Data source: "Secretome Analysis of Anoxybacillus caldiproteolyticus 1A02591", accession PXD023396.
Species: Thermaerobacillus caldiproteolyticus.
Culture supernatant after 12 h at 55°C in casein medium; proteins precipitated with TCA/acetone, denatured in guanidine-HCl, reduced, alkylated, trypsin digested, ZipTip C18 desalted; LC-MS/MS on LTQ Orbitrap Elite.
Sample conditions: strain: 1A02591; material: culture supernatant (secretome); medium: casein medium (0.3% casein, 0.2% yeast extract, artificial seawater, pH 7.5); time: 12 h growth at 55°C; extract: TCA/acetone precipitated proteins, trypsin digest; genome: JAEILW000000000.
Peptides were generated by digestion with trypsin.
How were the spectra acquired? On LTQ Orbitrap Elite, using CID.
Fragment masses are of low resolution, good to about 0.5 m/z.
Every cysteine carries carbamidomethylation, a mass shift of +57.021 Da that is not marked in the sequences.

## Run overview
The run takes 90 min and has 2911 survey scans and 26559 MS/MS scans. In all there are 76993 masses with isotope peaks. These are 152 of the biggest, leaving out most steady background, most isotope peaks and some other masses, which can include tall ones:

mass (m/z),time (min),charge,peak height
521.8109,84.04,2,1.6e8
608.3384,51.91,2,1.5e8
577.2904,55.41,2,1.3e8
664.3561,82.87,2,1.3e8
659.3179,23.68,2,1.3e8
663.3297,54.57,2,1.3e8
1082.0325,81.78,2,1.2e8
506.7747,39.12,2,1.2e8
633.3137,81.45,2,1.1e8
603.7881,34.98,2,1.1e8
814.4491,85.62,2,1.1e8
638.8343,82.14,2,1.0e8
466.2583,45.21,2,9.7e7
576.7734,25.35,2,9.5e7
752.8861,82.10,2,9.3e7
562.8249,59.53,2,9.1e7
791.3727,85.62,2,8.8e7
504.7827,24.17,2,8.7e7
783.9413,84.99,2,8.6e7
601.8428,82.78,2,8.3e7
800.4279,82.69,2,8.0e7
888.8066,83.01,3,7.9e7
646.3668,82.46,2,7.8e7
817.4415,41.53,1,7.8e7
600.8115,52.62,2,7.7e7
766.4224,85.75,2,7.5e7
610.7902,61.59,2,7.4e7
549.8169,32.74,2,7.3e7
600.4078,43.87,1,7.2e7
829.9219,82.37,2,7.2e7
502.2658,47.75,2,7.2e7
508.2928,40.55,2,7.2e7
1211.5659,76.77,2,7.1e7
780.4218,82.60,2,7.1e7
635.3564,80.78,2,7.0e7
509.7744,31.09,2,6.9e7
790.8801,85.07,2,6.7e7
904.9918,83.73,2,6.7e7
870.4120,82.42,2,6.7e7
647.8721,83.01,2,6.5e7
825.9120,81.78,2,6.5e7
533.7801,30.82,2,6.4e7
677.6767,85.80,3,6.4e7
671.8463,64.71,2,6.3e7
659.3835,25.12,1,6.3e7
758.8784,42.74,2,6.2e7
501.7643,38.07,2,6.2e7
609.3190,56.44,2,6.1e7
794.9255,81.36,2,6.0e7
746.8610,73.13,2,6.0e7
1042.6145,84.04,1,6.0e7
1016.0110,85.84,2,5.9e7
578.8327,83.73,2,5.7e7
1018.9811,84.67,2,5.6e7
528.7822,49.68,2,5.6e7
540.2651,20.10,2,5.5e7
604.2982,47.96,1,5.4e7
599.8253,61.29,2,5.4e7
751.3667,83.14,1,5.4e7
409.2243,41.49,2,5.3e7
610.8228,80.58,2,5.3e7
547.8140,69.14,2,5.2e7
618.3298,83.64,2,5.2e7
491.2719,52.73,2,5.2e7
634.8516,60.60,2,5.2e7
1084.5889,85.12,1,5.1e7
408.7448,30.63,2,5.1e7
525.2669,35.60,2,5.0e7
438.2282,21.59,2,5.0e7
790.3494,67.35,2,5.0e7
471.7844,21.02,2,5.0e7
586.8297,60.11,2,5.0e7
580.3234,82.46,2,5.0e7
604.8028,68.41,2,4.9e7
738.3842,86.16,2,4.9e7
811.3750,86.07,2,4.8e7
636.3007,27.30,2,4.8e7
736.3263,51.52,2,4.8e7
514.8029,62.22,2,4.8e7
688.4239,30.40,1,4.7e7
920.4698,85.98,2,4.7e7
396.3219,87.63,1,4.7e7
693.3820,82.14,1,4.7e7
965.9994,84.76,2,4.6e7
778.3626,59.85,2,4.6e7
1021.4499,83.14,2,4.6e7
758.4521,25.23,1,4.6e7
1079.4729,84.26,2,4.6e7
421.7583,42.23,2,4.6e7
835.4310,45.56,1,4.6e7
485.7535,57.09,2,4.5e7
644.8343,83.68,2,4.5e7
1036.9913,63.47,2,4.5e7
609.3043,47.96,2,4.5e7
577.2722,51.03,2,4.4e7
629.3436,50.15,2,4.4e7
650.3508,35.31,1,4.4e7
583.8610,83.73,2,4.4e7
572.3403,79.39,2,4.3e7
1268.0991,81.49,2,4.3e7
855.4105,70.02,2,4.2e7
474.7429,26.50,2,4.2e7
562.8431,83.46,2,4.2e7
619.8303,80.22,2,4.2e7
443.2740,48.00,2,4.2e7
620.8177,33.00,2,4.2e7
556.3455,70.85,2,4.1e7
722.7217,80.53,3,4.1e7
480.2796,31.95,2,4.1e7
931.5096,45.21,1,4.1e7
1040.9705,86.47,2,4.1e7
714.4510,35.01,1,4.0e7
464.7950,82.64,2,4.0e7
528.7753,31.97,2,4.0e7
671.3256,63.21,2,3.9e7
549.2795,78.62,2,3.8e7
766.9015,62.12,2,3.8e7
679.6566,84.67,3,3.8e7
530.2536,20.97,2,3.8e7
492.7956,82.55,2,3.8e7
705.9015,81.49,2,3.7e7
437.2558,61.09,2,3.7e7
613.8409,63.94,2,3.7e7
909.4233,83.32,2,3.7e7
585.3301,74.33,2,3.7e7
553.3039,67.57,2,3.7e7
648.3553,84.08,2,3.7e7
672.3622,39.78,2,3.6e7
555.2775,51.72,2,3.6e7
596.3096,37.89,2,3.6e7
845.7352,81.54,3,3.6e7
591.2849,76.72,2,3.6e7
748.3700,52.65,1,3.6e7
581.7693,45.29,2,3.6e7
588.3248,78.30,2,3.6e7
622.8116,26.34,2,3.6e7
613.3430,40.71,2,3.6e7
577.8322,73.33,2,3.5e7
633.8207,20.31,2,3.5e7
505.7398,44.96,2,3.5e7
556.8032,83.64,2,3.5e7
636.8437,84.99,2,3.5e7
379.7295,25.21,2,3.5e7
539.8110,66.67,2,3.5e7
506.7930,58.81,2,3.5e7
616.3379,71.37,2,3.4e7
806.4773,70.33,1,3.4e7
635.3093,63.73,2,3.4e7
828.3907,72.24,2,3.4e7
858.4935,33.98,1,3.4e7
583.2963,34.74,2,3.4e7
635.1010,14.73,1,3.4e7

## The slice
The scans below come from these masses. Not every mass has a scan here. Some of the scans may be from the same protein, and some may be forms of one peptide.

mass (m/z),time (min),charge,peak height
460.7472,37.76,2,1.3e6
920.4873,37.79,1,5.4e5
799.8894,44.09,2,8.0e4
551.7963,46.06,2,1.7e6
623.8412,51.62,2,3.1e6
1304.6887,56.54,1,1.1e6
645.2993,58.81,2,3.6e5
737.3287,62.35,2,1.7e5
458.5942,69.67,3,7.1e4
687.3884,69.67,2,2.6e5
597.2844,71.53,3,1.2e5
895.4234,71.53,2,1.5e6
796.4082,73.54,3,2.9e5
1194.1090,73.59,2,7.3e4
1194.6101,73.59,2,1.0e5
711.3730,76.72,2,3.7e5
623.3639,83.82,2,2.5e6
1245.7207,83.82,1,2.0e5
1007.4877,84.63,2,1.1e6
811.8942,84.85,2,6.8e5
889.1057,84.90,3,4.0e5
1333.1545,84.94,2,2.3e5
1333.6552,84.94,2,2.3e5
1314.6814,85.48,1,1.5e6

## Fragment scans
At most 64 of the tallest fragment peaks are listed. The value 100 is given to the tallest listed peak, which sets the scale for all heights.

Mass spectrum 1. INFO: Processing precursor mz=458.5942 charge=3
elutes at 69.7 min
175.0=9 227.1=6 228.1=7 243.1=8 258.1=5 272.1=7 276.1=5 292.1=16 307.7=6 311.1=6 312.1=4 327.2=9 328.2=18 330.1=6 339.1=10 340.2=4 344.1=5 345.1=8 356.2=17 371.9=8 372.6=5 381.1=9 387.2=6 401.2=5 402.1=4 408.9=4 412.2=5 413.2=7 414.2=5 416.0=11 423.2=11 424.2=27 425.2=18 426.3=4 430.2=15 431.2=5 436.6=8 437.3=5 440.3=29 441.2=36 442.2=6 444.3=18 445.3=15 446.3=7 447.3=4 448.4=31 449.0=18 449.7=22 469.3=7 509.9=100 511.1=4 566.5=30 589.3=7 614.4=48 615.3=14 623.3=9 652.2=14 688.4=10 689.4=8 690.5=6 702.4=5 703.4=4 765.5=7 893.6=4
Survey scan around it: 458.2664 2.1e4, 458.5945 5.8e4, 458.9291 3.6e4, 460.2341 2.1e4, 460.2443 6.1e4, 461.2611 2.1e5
Best candidate: AGNLLYKPGWVR (confidence 99%)
Source protein: Selenocysteine lyase/cysteine desulfurase (HNR31_002606, A0A7V9Z850, Thermaerobacillus caldiproteolyticus)
Labelled peaks: 175.0: y1, 243.1: b3, 328.2: a4, 339.1: b4-NH3, 356.2: b4, 371.9: y6++ or b7-H2O++, 381.1: b7++, 416.0: y10+++, 441.2: a5, 449.0: b9-H2O++, 469.3: b5, 509.9: y8++, 566.5: y9++, 614.4: y5, 615.3: y5 isotope, 623.3: y10++, 652.2: y11++

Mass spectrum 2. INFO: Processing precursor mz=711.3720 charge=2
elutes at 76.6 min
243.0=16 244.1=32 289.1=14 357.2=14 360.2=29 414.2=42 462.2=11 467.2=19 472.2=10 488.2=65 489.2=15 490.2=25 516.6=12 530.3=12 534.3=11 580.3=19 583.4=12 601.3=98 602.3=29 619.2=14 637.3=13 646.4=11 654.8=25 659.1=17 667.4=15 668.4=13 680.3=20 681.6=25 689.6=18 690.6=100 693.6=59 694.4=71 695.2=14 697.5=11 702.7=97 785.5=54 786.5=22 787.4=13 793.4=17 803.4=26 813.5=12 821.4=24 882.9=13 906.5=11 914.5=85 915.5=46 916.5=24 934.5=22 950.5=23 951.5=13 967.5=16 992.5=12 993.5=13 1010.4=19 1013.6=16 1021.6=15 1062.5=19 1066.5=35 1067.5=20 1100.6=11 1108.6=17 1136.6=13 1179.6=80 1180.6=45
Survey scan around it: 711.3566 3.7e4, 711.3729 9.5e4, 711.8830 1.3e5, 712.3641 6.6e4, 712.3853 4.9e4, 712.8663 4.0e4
Best candidate: YGTSVEAIIQANR (confidence 99%)
Source protein: Spore germination protein (HNR31_002846, A0A7W0BYT2, Thermaerobacillus caldiproteolyticus)
Labelled peaks: 289.1: y2, 360.2: y3, 488.2: y4, 489.2: y4 isotope, 490.2: b5-H2O, 583.4: y5-H2O, 601.3: y5, 602.3: y5 isotope, 619.2: b6-H2O, 637.3: b6, 680.3: a7, 702.7: p-H2O++, 785.5: y7, 786.5: y7 isotope, 793.4: a8, 803.4: b8-H2O, 821.4: b8, 906.5: a9, 914.5: y8, 915.5: y8 isotope, 934.5: b9, 1013.6: y9, 1062.5: b10, 1100.6: y10

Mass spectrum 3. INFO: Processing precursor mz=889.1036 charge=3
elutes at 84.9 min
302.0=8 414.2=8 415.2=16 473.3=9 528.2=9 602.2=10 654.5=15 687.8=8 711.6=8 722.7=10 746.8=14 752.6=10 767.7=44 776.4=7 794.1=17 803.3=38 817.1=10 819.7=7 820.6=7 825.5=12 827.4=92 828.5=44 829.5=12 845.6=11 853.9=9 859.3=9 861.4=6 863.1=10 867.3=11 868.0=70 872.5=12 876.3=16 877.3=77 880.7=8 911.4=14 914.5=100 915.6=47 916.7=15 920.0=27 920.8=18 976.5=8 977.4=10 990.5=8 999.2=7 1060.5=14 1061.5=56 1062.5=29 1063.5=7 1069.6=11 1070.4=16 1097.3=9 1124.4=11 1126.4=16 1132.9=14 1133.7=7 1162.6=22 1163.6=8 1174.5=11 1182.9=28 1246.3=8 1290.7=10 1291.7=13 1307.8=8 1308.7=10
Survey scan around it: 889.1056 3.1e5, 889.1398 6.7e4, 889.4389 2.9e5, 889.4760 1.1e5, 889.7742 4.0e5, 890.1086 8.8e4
Best candidate: DWLLPHVQGQEAETFSPQEAVQR (confidence 99%)
Source protein: Spore germination protein (HNR31_002846, A0A7W0BYT2, Thermaerobacillus caldiproteolyticus)
Labelled peaks: 302.0: b2, 414.2: y7++, 415.2: b3, 473.3: y4, 528.2: b4, 602.2: y5, 687.8: b12++, 746.8: y13++, 752.6: b13++, 794.1: b14-H2O++, 803.3: b14++, 827.4: y7, 828.5: y7 isotope, 861.4: b7, 876.3: b15++, 914.5: y8, 915.6: y8 isotope, 920.0: b16++, 1060.5: y19-H2O++, 1061.5: y9, 1062.5: y9 isotope, 1069.6: y19++, 1097.3: b19++, 1126.4: y20++, 1132.9: b20++, 1162.6: y10, 1163.6: y10 isotope, 1174.5: b10, 1182.9: y21++, 1246.3: b22++, 1291.7: y11

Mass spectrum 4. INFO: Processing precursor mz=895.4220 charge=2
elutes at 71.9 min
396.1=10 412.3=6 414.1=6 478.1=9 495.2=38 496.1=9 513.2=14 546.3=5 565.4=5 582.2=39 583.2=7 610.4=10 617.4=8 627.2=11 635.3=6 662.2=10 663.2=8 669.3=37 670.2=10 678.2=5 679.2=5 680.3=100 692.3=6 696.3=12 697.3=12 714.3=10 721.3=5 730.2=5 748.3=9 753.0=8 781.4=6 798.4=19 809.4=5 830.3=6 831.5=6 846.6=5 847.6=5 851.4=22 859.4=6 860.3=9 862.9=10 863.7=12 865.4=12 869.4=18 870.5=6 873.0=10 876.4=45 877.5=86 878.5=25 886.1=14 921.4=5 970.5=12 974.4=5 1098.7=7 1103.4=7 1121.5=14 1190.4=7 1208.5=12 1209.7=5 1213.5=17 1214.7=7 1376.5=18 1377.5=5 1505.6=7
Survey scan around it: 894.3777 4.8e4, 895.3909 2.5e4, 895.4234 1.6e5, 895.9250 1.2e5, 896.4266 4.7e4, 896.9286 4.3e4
Best candidate: ATIQYDQTAESPFYR (confidence 99%)
Source protein: Spore germination protein (HNR31_002846, A0A7W0BYT2, Thermaerobacillus caldiproteolyticus)
Labelled peaks: 396.1: b4-H2O, 414.1: b4, 565.4: y4-NH3, 582.2: y4, 583.2: y4 isotope, 669.3: y5, 670.2: y5 isotope, 692.3: b6, 753.0: y12++, 781.4: y6-NH3, 798.4: y6, 809.4: y13++, 851.4: y7-H2O, 860.3: y14++, 869.4: y7, 870.5: y7 isotope, 921.4: b8, 970.5: y8, 974.4: b9-H2O, 1103.4: b10-H2O, 1121.5: b10, 1190.4: b11-H2O, 1208.5: b11, 1209.7: b11 isotope, 1213.5: y10, 1214.7: y10 isotope, 1376.5: y11, 1377.5: y11 isotope

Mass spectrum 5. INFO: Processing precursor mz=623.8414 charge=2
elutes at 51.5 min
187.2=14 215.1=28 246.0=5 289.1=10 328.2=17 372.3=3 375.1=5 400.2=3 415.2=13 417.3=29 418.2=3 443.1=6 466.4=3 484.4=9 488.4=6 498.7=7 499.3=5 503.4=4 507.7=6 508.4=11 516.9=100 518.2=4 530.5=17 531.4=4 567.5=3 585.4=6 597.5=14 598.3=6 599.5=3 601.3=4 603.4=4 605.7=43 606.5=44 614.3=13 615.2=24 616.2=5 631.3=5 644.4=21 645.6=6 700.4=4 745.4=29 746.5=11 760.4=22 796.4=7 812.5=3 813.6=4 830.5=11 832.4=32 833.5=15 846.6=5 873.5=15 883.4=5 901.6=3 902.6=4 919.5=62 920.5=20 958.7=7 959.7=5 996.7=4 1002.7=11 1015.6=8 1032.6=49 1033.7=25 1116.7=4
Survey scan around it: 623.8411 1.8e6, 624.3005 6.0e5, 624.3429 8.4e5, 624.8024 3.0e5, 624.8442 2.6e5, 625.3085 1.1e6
Best candidate: TILSSTNLQNR (confidence 99%)
Source protein: Spore germination protein (HNR31_002846, A0A7W0BYT2, Thermaerobacillus caldiproteolyticus)
Labelled peaks: 187.2: a2, 215.1: b2, 289.1: y2, 328.2: b3, 400.2: y3-NH3, 415.2: b4, 417.3: y3, 418.2: y3 isotope, 484.4: b5-H2O, 516.9: y9++, 530.5: y4, 531.4: y4 isotope, 585.4: b6-H2O, 603.4: b6, 615.2: p-H2O++, 644.4: y5, 700.4: b7-NH3, 745.4: y6, 746.5: y6 isotope, 812.5: b8-H2O, 813.6: b8-NH3, 830.5: b8, 832.4: y7, 833.5: y7 isotope, 919.5: y8, 920.5: y8 isotope, 1015.6: y9-NH3, 1032.6: y9, 1033.7: y9 isotope

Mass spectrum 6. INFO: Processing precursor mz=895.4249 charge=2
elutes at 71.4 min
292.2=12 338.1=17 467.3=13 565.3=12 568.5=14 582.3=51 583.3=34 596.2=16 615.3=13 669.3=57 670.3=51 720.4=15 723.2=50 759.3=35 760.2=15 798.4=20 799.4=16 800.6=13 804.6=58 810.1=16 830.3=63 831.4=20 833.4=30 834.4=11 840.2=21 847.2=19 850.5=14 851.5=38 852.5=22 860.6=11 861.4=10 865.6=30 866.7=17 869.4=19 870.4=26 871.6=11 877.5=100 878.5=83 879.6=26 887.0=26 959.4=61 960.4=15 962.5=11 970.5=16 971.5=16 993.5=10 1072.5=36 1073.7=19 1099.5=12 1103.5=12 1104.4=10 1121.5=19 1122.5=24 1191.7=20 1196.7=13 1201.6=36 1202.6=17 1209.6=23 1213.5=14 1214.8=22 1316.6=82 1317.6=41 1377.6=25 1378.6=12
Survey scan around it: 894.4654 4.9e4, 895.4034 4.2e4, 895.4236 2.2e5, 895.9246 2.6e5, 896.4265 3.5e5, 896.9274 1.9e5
Same precursor as scan 4. Recurring here: that scan's b10, y4, y5, y6, y7, y8 and y10.
Best candidate: ATIQYDQTAESPFYR (confidence 99%)
Source protein: Spore germination protein (HNR31_002846, A0A7W0BYT2, Thermaerobacillus caldiproteolyticus)
Labelled peaks: 338.1: y2, 467.3: y3-H2O, 565.3: y4-NH3, 582.3: y4, 669.3: y5, 798.4: y6, 869.4: y7, 970.5: y8, 1103.5: b10-H2O, 1104.4: b10-H2O isotope, 1121.5: b10, 1213.5: y10

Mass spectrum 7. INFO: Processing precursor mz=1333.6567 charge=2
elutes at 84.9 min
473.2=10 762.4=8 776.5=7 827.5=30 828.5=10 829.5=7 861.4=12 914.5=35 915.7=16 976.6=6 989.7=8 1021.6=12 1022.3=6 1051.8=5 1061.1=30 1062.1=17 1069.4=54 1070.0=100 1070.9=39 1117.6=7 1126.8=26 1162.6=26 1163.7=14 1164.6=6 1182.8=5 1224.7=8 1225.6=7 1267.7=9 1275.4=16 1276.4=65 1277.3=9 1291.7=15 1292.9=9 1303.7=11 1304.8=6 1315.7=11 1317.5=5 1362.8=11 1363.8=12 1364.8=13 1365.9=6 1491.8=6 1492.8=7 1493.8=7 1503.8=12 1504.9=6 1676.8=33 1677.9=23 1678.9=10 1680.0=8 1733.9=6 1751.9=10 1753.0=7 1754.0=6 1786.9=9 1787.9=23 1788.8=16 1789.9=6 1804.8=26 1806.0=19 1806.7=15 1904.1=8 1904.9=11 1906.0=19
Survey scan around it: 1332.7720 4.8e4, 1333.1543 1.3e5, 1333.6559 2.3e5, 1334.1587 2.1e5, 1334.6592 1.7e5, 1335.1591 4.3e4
Best candidate: DWLLPHVQGQEAETFSPQEAVQR selected as M+1 (confidence 99%)
Source protein: Spore germination protein (HNR31_002846, A0A7W0BYT2, Thermaerobacillus caldiproteolyticus)
Labelled peaks: 473.2: y4, 762.4: b6, 827.5: y7, 828.5: y7 isotope, 861.4: b7, 914.5: y8, 915.7: y8 isotope, 989.7: b8, 1069.4: y19++, 1162.6: y10, 1163.7: y10 isotope, 1182.8: y21++, 1291.7: y11, 1292.9: y11 isotope, 1303.7: b11, 1304.8: b11 isotope, 1362.8: y12, 1491.8: y13, 1503.8: b13, 1504.9: b13 isotope, 1676.8: y15, 1677.9: y15 isotope, 1733.9: b15-H2O, 1751.9: b15, 1753.0: b15 isotope, 1786.9: y16-H2O, 1787.9: y16-NH3, 1788.8: y16-NH3 isotope, 1804.8: y16, 1806.0: y16 isotope, 1904.1: y17, 1904.9: y17 isotope

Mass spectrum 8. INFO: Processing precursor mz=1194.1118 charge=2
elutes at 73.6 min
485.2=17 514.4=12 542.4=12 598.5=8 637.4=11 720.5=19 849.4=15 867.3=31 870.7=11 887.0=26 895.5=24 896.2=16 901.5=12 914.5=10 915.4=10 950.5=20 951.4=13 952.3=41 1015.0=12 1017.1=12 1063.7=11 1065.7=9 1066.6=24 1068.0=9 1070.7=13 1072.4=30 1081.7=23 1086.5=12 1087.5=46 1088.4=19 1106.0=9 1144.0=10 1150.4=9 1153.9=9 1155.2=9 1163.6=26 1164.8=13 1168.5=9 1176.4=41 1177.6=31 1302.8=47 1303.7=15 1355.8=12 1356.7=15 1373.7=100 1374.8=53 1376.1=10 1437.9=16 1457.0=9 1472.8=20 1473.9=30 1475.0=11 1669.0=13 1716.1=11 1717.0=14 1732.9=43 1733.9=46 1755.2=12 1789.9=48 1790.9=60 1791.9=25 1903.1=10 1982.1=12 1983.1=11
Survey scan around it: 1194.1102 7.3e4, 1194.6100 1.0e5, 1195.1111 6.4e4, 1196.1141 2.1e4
Best candidate: IIEELGPYVANTHTESNIASTK (confidence 99%)
Source protein: Selenocysteine lyase/cysteine desulfurase (HNR31_002606, A0A7V9Z850, Thermaerobacillus caldiproteolyticus)
Labelled peaks: 485.2: b4, 637.4: b6-H2O, 720.5: y7, 849.4: y8, 867.3: y16++, 895.5: y17++, 915.4: b8, 950.5: y9, 951.4: y9 isotope, 952.3: y18++, 1070.7: b20++, 1087.5: y10, 1088.4: y10 isotope, 1302.8: y12, 1303.7: y12 isotope, 1356.7: y13-NH3, 1373.7: y13, 1374.8: y13 isotope, 1437.9: b13, 1472.8: y14, 1732.9: y16, 1733.9: y16 isotope, 1789.9: y17, 1790.9: y17 isotope, 1903.1: y18, 1982.1: b18, 1983.1: b18 isotope

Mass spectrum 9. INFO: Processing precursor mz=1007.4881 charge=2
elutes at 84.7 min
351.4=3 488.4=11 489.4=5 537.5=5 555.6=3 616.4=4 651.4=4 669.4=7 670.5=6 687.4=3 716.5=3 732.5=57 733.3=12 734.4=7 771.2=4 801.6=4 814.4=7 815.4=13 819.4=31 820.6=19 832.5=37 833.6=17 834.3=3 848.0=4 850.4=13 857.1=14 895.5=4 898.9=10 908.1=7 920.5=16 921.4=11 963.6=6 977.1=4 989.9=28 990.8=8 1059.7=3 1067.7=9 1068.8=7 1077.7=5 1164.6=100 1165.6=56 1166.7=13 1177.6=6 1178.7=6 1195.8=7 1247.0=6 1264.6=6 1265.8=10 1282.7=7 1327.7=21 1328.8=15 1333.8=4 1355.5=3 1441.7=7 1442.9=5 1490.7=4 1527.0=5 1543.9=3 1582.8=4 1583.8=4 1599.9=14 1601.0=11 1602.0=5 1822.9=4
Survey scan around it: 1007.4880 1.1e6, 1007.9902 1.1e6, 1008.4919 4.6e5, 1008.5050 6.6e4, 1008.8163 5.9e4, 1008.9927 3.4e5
Best candidate: EATIGTNYPFTSPFGQQR (confidence 99%)
Source protein: Selenocysteine lyase/cysteine desulfurase (HNR31_002606, A0A7V9Z850, Thermaerobacillus caldiproteolyticus)
Labelled peaks: 488.4: y4, 669.4: b7-H2O, 687.4: b7, 732.5: y6, 819.4: y7, 820.6: y7 isotope, 832.5: b8-H2O, 833.6: b8-H2O isotope, 848.0: y15-H2O++, 850.4: b8, 857.1: y15++, 898.9: y16-H2O++ or y16-NH3++, 920.5: y8, 921.4: y8 isotope, 1067.7: y9, 1068.8: y9 isotope, 1164.6: y10, 1165.6: y10 isotope, 1177.6: b11-H2O, 1178.7: b11-NH3, 1264.6: b12-H2O, 1282.7: b12, 1327.7: y11, 1328.8: y11 isotope, 1441.7: y12, 1582.8: y14-NH3, 1599.9: y14, 1601.0: y14 isotope, 1822.9: b17-NH3

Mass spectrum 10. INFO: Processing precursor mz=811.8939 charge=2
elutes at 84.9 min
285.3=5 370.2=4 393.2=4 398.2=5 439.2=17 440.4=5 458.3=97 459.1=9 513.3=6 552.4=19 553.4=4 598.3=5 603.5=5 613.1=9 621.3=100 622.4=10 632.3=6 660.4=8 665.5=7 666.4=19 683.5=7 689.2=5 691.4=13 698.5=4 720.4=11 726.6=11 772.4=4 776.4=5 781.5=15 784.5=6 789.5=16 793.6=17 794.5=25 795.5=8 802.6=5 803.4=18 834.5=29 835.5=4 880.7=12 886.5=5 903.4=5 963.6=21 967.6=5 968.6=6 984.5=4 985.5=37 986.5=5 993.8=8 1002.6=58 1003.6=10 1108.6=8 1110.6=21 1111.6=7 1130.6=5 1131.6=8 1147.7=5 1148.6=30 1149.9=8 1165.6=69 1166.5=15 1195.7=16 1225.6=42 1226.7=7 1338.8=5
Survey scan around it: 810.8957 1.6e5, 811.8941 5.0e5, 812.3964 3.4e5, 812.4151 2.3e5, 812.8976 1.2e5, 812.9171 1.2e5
Best candidate: GLNIDFENVYPADR (confidence 99%)
Source protein: Spore germination protein (HNR31_002846, A0A7W0BYT2, Thermaerobacillus caldiproteolyticus)
Labelled peaks: 285.3: b3, 398.2: b4, 458.3: y4, 459.1: y4 isotope, 513.3: b5, 621.3: y5, 622.4: y5 isotope, 632.3: a6, 660.4: b6, 720.4: y6, 772.4: b7-NH3, 789.5: b7, 834.5: y7, 835.5: y7 isotope, 886.5: b8-NH3, 903.4: b8, 963.6: y8, 984.5: b9-H2O, 985.5: b9-NH3, 986.5: b9-NH3 isotope, 1002.6: b9, 1003.6: b9 isotope, 1110.6: y9, 1111.6: y9 isotope, 1147.7: b10-H2O, 1148.6: b10-NH3, 1165.6: b10, 1166.5: b10 isotope, 1225.6: y10, 1226.7: y10 isotope, 1338.8: y11

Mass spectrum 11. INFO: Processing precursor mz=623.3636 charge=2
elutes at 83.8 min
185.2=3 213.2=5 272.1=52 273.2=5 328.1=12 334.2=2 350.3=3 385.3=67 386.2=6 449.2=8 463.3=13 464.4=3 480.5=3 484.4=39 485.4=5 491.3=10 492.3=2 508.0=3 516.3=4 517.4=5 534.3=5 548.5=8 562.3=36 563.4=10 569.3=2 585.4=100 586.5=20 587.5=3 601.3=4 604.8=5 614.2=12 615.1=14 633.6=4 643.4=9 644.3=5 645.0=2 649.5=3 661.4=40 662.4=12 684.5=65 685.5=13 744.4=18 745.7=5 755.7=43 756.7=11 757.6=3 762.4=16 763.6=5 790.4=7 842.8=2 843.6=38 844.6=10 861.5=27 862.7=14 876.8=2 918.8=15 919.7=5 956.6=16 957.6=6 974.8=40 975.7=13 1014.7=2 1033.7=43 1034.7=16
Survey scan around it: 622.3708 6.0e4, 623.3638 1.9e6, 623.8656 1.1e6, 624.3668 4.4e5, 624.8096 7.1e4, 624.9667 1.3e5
Best candidate: VLDYAVTVIPR (confidence 99%)
Source protein: Spore germination protein (HNR31_002846, A0A7W0BYT2, Thermaerobacillus caldiproteolyticus)
Labelled peaks: 185.2: a2, 213.2: b2, 272.1: y2, 328.1: b3, 385.3: y3, 386.2: y3 isotope, 463.3: a4, 484.4: y4, 485.4: y4 isotope, 491.3: b4, 492.3: b4 isotope, 517.4: y9++, 534.3: a5, 562.3: b5, 563.4: b5 isotope, 585.4: y5, 586.5: y5 isotope, 614.2: p-H2O++, 643.4: b6-H2O, 644.3: b6-H2O isotope, 661.4: b6, 662.4: b6 isotope, 684.5: y6, 685.5: y6 isotope, 744.4: b7-H2O, 755.7: y7, 756.7: y7 isotope, 762.4: b7, 763.6: b7 isotope, 843.6: b8-H2O, 844.6: b8-H2O isotope, 861.5: b8, 862.7: b8 isotope, 918.8: y8, 919.7: y8 isotope, 956.6: b9-H2O, 1033.7: y9, 1034.7: y9 isotope

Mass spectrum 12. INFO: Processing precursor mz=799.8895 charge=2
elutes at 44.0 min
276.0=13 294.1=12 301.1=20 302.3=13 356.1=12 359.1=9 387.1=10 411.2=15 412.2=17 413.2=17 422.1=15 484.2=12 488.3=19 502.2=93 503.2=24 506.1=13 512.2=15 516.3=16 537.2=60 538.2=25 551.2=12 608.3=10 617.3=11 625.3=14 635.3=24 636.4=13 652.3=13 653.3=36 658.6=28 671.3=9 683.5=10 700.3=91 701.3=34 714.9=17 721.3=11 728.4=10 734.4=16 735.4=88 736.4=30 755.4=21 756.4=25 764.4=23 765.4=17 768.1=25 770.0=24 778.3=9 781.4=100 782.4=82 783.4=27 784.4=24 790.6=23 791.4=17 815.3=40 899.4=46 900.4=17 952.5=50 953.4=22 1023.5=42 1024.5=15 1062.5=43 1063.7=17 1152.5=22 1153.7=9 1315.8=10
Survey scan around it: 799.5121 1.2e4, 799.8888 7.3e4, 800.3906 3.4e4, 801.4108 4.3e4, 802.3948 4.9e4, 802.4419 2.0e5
Best candidate: GLLYEAHDYPAHGR (confidence 99%)
Source protein: Spore germination protein (HNR31_002846, A0A7W0BYT2, Thermaerobacillus caldiproteolyticus)
Labelled peaks: 422.1: y4-H2O, 512.2: y9++, 537.2: y5, 538.2: y5 isotope, 658.6: y11++, 700.3: y6, 701.3: y6 isotope, 714.9: y12++, 756.4: a7, 815.3: y7, 899.4: b8, 900.4: b8 isotope, 952.5: y8, 953.4: y8 isotope, 1023.5: y9, 1024.5: y9 isotope, 1062.5: b9, 1063.7: b9 isotope, 1152.5: y10, 1153.7: y10 isotope

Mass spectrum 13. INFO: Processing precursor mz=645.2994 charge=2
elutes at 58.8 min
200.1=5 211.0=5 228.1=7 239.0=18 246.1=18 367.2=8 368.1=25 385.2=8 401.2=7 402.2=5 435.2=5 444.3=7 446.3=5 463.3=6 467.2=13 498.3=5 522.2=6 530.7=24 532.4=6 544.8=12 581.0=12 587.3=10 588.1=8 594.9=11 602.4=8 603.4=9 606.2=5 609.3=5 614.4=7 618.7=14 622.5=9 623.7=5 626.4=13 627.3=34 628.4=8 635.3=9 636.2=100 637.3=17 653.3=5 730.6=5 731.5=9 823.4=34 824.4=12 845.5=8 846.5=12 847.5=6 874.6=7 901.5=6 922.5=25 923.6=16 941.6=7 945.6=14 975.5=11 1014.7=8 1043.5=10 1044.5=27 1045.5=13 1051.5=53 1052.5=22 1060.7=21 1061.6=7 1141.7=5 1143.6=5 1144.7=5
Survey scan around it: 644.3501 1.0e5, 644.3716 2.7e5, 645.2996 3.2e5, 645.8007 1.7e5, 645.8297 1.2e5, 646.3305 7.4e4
Best candidate: THEVWFEDAR (confidence 95%)
Source protein: Spore germination protein (HNR31_002846, A0A7W0BYT2, Thermaerobacillus caldiproteolyticus)
Labelled peaks: 211.0: a2, 228.1: y2-H2O, 239.0: b2, 246.1: y2, 368.1: b3, 467.2: b4, 594.9: y9++, 635.3: b5-H2O, 636.2: p-H2O++, 637.3: y5, 653.3: b5, 823.4: y6, 824.4: y6 isotope, 901.5: a7, 922.5: y7, 923.6: y7 isotope, 1044.5: b8, 1045.5: b8 isotope, 1051.5: y8, 1052.5: y8 isotope

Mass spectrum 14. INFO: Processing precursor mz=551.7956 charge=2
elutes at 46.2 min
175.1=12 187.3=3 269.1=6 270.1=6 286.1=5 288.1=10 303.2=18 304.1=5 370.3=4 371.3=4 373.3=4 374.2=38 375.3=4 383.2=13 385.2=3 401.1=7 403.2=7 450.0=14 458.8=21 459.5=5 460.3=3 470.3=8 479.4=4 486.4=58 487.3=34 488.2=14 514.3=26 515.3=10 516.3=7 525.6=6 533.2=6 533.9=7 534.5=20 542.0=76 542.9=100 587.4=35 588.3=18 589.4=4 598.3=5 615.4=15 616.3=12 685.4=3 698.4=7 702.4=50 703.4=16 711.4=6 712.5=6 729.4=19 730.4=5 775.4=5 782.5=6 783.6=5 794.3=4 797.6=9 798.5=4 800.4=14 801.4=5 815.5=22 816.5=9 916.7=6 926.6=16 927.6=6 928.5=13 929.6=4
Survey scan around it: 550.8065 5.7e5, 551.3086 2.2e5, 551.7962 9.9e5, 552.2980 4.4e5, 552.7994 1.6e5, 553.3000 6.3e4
Best candidate: GETLSQIAQR (confidence 99%)
Source protein: Spore germination protein (HNR31_002846, A0A7W0BYT2, Thermaerobacillus caldiproteolyticus)
Labelled peaks: 175.1: y1, 270.1: b3-H2O, 288.1: b3, 303.2: y2, 373.3: a4, 374.2: y3, 375.3: y3 isotope, 383.2: b4-H2O, 401.1: b4, 450.0: y8-H2O++, 458.8: y8++, 470.3: b5-H2O or y4-NH3, 514.3: y9-H2O++, 542.9: p-H2O++, 615.4: y5, 616.3: b6, 685.4: y6-NH3, 702.4: y6, 703.4: y6 isotope, 711.4: b7-H2O, 712.5: b7-NH3, 729.4: b7, 730.4: b7 isotope, 782.5: b8-H2O, 797.6: y7-H2O, 800.4: b8, 801.4: b8 isotope, 815.5: y7, 816.5: y7 isotope, 916.7: y8, 928.5: b9, 929.6: b9 isotope

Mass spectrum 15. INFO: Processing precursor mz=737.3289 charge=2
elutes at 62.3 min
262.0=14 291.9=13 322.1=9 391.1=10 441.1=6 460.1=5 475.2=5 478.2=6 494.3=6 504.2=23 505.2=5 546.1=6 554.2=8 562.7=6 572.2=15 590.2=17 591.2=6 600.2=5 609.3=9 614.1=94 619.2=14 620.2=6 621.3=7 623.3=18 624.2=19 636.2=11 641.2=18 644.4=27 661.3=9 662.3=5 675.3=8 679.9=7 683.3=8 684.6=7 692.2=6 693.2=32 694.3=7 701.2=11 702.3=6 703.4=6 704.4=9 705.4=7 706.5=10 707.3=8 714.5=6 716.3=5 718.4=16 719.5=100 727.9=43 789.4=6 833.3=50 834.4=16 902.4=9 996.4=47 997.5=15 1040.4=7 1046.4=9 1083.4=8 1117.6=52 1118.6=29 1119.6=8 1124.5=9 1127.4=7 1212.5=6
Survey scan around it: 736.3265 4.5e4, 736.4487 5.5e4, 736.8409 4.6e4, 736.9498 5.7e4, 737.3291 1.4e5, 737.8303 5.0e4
Best candidate: GEYQYVDDIESR (confidence 99%)
Source protein: Selenocysteine lyase/cysteine desulfurase (HNR31_002606, A0A7V9Z850, Thermaerobacillus caldiproteolyticus)
Labelled peaks: 262.0: y2, 322.1: a3, 391.1: y3, 460.1: b4-H2O, 478.2: b4, 504.2: y4, 505.2: y4 isotope, 562.7: y9++, 619.2: y5, 620.2: y5 isotope, 623.3: b5-H2O, 624.2: b5-NH3, 641.2: b5, 644.4: y10++, 716.3: y6-H2O, 727.9: p-H2O++, 833.3: y7, 834.4: y7 isotope, 996.4: y8, 997.5: y8 isotope, 1083.4: b9, 1124.5: y9, 1212.5: b10

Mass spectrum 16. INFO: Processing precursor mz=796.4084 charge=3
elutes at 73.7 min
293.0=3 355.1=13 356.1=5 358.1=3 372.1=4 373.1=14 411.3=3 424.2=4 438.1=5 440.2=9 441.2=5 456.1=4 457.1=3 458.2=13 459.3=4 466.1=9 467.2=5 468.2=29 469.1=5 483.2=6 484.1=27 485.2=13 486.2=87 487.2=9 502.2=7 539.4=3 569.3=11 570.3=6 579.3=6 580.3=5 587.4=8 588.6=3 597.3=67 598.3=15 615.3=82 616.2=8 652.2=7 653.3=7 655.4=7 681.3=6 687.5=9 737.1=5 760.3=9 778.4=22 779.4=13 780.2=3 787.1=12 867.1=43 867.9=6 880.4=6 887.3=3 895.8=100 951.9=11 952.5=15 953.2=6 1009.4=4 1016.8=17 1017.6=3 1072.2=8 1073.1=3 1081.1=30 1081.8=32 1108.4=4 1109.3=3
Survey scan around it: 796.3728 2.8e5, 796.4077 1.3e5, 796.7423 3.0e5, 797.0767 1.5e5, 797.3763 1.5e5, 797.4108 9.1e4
Same neutral mass as scan 8, in a different charge state and at about the same time. Recurring here: that scan's y16++, y17++ and y18++.
Best candidate: IIEELGPYVANTHTESNIASTK (confidence 90%)
Source protein: Selenocysteine lyase/cysteine desulfurase (HNR31_002606, A0A7V9Z850, Thermaerobacillus caldiproteolyticus)
Labelled peaks: 597.3: y17+++, 655.4: b6, 687.5: y13++, 737.1: y14++, 867.1: y16++, 895.8: y17++, 951.9: y18++, 1016.8: y19++, 1081.1: y20++

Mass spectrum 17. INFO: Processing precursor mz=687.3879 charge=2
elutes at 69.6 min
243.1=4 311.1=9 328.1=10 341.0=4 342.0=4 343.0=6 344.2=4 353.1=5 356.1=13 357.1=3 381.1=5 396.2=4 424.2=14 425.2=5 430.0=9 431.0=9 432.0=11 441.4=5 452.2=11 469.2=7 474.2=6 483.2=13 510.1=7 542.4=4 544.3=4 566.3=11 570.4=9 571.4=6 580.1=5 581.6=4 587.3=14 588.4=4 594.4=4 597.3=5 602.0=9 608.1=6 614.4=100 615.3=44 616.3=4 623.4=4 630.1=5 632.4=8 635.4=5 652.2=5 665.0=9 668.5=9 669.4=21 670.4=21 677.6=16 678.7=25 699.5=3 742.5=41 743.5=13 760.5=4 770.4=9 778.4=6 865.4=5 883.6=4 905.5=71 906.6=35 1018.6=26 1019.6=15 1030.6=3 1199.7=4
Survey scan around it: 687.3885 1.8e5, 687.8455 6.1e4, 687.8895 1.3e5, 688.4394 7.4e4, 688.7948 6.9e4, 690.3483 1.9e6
Same neutral mass as scan 1, in a different charge state and at about the same time. Shared peaks include scan 1's b3, b4, b5, y5, y9++ and y10++.
Best candidate: AGNLLYKPGWVR (confidence 99%)
Source protein: Selenocysteine lyase/cysteine desulfurase (HNR31_002606, A0A7V9Z850, Thermaerobacillus caldiproteolyticus)
Labelled peaks: 243.1: b3, 328.1: a4, 356.1: b4, 357.1: b4 isotope, 441.4: a5, 452.2: b5-NH3, 469.2: b5, 566.3: y9++, 597.3: y5-NH3, 614.4: y5, 615.3: y5 isotope, 623.4: y10++, 632.4: b6, 742.5: y6, 743.5: y6 isotope, 760.5: b7, 905.5: y7, 906.6: y7 isotope, 1018.6: y8, 1019.6: y8 isotope, 1199.7: b11

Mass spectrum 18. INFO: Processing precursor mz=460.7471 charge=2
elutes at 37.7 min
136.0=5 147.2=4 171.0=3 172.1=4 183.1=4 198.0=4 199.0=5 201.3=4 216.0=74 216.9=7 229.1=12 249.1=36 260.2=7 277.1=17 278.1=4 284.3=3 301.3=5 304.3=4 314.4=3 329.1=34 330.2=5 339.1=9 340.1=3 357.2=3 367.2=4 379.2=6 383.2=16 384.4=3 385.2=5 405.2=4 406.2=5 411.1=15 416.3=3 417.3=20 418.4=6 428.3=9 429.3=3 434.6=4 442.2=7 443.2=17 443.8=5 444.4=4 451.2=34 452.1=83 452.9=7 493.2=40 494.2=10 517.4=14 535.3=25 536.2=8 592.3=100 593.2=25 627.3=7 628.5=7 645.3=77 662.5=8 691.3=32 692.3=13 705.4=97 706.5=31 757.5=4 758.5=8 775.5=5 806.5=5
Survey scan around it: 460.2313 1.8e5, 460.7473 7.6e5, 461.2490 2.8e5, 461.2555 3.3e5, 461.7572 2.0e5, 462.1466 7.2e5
Best candidate: TNIVNTMK (confidence 99%)
Source protein: Spore germination protein (HNR31_002846, A0A7W0BYT2, Thermaerobacillus caldiproteolyticus)
Labelled peaks: 147.2: y1, 198.0: b2-H2O, 199.0: b2-NH3, 216.0: b2, 260.2: y2-H2O, 278.1: y2, 329.1: b3, 379.2: y3, 411.1: b4-NH3, 428.3: b4, 429.3: b4 isotope, 452.1: p-H2O++, 493.2: y4, 494.2: y4 isotope, 592.3: y5, 593.2: y5 isotope, 705.4: y6, 706.5: y6 isotope

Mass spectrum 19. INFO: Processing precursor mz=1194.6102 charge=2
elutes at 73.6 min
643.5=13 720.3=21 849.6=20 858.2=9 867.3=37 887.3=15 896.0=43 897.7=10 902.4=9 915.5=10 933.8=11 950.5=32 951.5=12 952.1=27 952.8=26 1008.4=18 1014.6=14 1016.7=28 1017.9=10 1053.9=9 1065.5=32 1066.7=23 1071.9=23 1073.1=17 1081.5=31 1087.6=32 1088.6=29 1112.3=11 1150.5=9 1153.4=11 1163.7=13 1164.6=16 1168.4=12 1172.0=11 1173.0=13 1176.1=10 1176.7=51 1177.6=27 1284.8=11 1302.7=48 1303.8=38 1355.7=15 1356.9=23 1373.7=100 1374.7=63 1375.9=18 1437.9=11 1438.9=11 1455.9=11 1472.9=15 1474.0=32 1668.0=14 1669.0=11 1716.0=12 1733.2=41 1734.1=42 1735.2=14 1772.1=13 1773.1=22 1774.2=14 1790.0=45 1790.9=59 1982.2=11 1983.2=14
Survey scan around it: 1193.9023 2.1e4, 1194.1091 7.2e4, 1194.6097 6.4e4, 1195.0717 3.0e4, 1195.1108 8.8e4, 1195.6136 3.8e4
Best candidate: IIEELGPYVANTHTESNIASTK selected as M+1 (confidence 99%)
Source protein: Selenocysteine lyase/cysteine desulfurase (HNR31_002606, A0A7V9Z850, Thermaerobacillus caldiproteolyticus)
Labelled peaks: 720.3: y7, 849.6: y8, 867.3: y16++, 897.7: b8-H2O, 915.5: b8, 950.5: y9, 951.5: y9 isotope, 952.1: y18++, 1014.6: b9, 1016.7: y19++, 1081.5: y20++, 1087.6: y10, 1302.7: y12, 1303.8: y12 isotope, 1355.7: y13-H2O, 1373.7: y13, 1374.7: y13 isotope, 1437.9: b13, 1438.9: b13 isotope, 1472.9: y14, 1668.0: b15, 1669.0: b15 isotope, 1790.0: y17, 1790.9: y17 isotope

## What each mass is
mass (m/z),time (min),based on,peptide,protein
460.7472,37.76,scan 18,TNIVNTMK,Spore germination protein (A0A7W0BYT2)
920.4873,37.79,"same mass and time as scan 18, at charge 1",TNIVNTMK,Spore germination protein (A0A7W0BYT2)
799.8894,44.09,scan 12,GLLYEAHDYPAHGR,Spore germination protein (A0A7W0BYT2)
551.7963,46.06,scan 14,GETLSQIAQR,Spore germination protein (A0A7W0BYT2)
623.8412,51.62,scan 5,TILSSTNLQNR,Spore germination protein (A0A7W0BYT2)
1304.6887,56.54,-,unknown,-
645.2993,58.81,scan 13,THEVWFEDAR,Spore germination protein (A0A7W0BYT2)
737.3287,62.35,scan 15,GEYQYVDDIESR,Selenocysteine lyase/cysteine desulfurase (A0A7V9Z850)
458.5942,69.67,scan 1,AGNLLYKPGWVR,Selenocysteine lyase/cysteine desulfurase (A0A7V9Z850)
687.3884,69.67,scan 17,AGNLLYKPGWVR,Selenocysteine lyase/cysteine desulfurase (A0A7V9Z850)
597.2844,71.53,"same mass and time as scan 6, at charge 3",ATIQYDQTAESPFYR,Spore germination protein (A0A7W0BYT2)
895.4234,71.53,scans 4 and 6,ATIQYDQTAESPFYR,Spore germination protein (A0A7W0BYT2)
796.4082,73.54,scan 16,IIEELGPYVANTHTESNIASTK,Selenocysteine lyase/cysteine desulfurase (A0A7V9Z850)
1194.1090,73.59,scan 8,IIEELGPYVANTHTESNIASTK,Selenocysteine lyase/cysteine desulfurase (A0A7V9Z850)
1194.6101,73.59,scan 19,IIEELGPYVANTHTESNIASTK selected as M+1,Selenocysteine lyase/cysteine desulfurase (A0A7V9Z850)
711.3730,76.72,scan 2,YGTSVEAIIQANR,Spore germination protein (A0A7W0BYT2)
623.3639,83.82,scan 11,VLDYAVTVIPR,Spore germination protein (A0A7W0BYT2)
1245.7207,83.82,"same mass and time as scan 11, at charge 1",VLDYAVTVIPR,Spore germination protein (A0A7W0BYT2)
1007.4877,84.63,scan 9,EATIGTNYPFTSPFGQQR,Selenocysteine lyase/cysteine desulfurase (A0A7V9Z850)
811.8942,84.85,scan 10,GLNIDFENVYPADR,Spore germination protein (A0A7W0BYT2)
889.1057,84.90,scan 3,DWLLPHVQGQEAETFSPQEAVQR,Spore germination protein (A0A7W0BYT2)
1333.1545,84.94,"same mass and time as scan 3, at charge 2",DWLLPHVQGQEAETFSPQEAVQR,Spore germination protein (A0A7W0BYT2)
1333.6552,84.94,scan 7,DWLLPHVQGQEAETFSPQEAVQR selected as M+1,Spore germination protein (A0A7W0BYT2)
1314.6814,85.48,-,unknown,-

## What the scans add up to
- Scans 1, 8, 9, 15, 16, 17 and 19: 4 peptides of Selenocysteine lyase/cysteine desulfurase (HNR31_002606, A0A7V9Z850, Thermaerobacillus caldiproteolyticus). These scans cover residues 27-44, 64-85, 301-312 and 431-442 of its 499 residues.
- Scans 2, 3, 4, 5, 6, 7, 10, 11, 12, 13, 14 and 18: 10 peptides of Spore germination protein (HNR31_002846, A0A7W0BYT2, Thermaerobacillus caldiproteolyticus). These scans cover residues 68-80, 105-114, 227-237, 240-247, 253-266, 301-314, 345-355, 368-390, 396-410 and 418-427 of its 470 residues.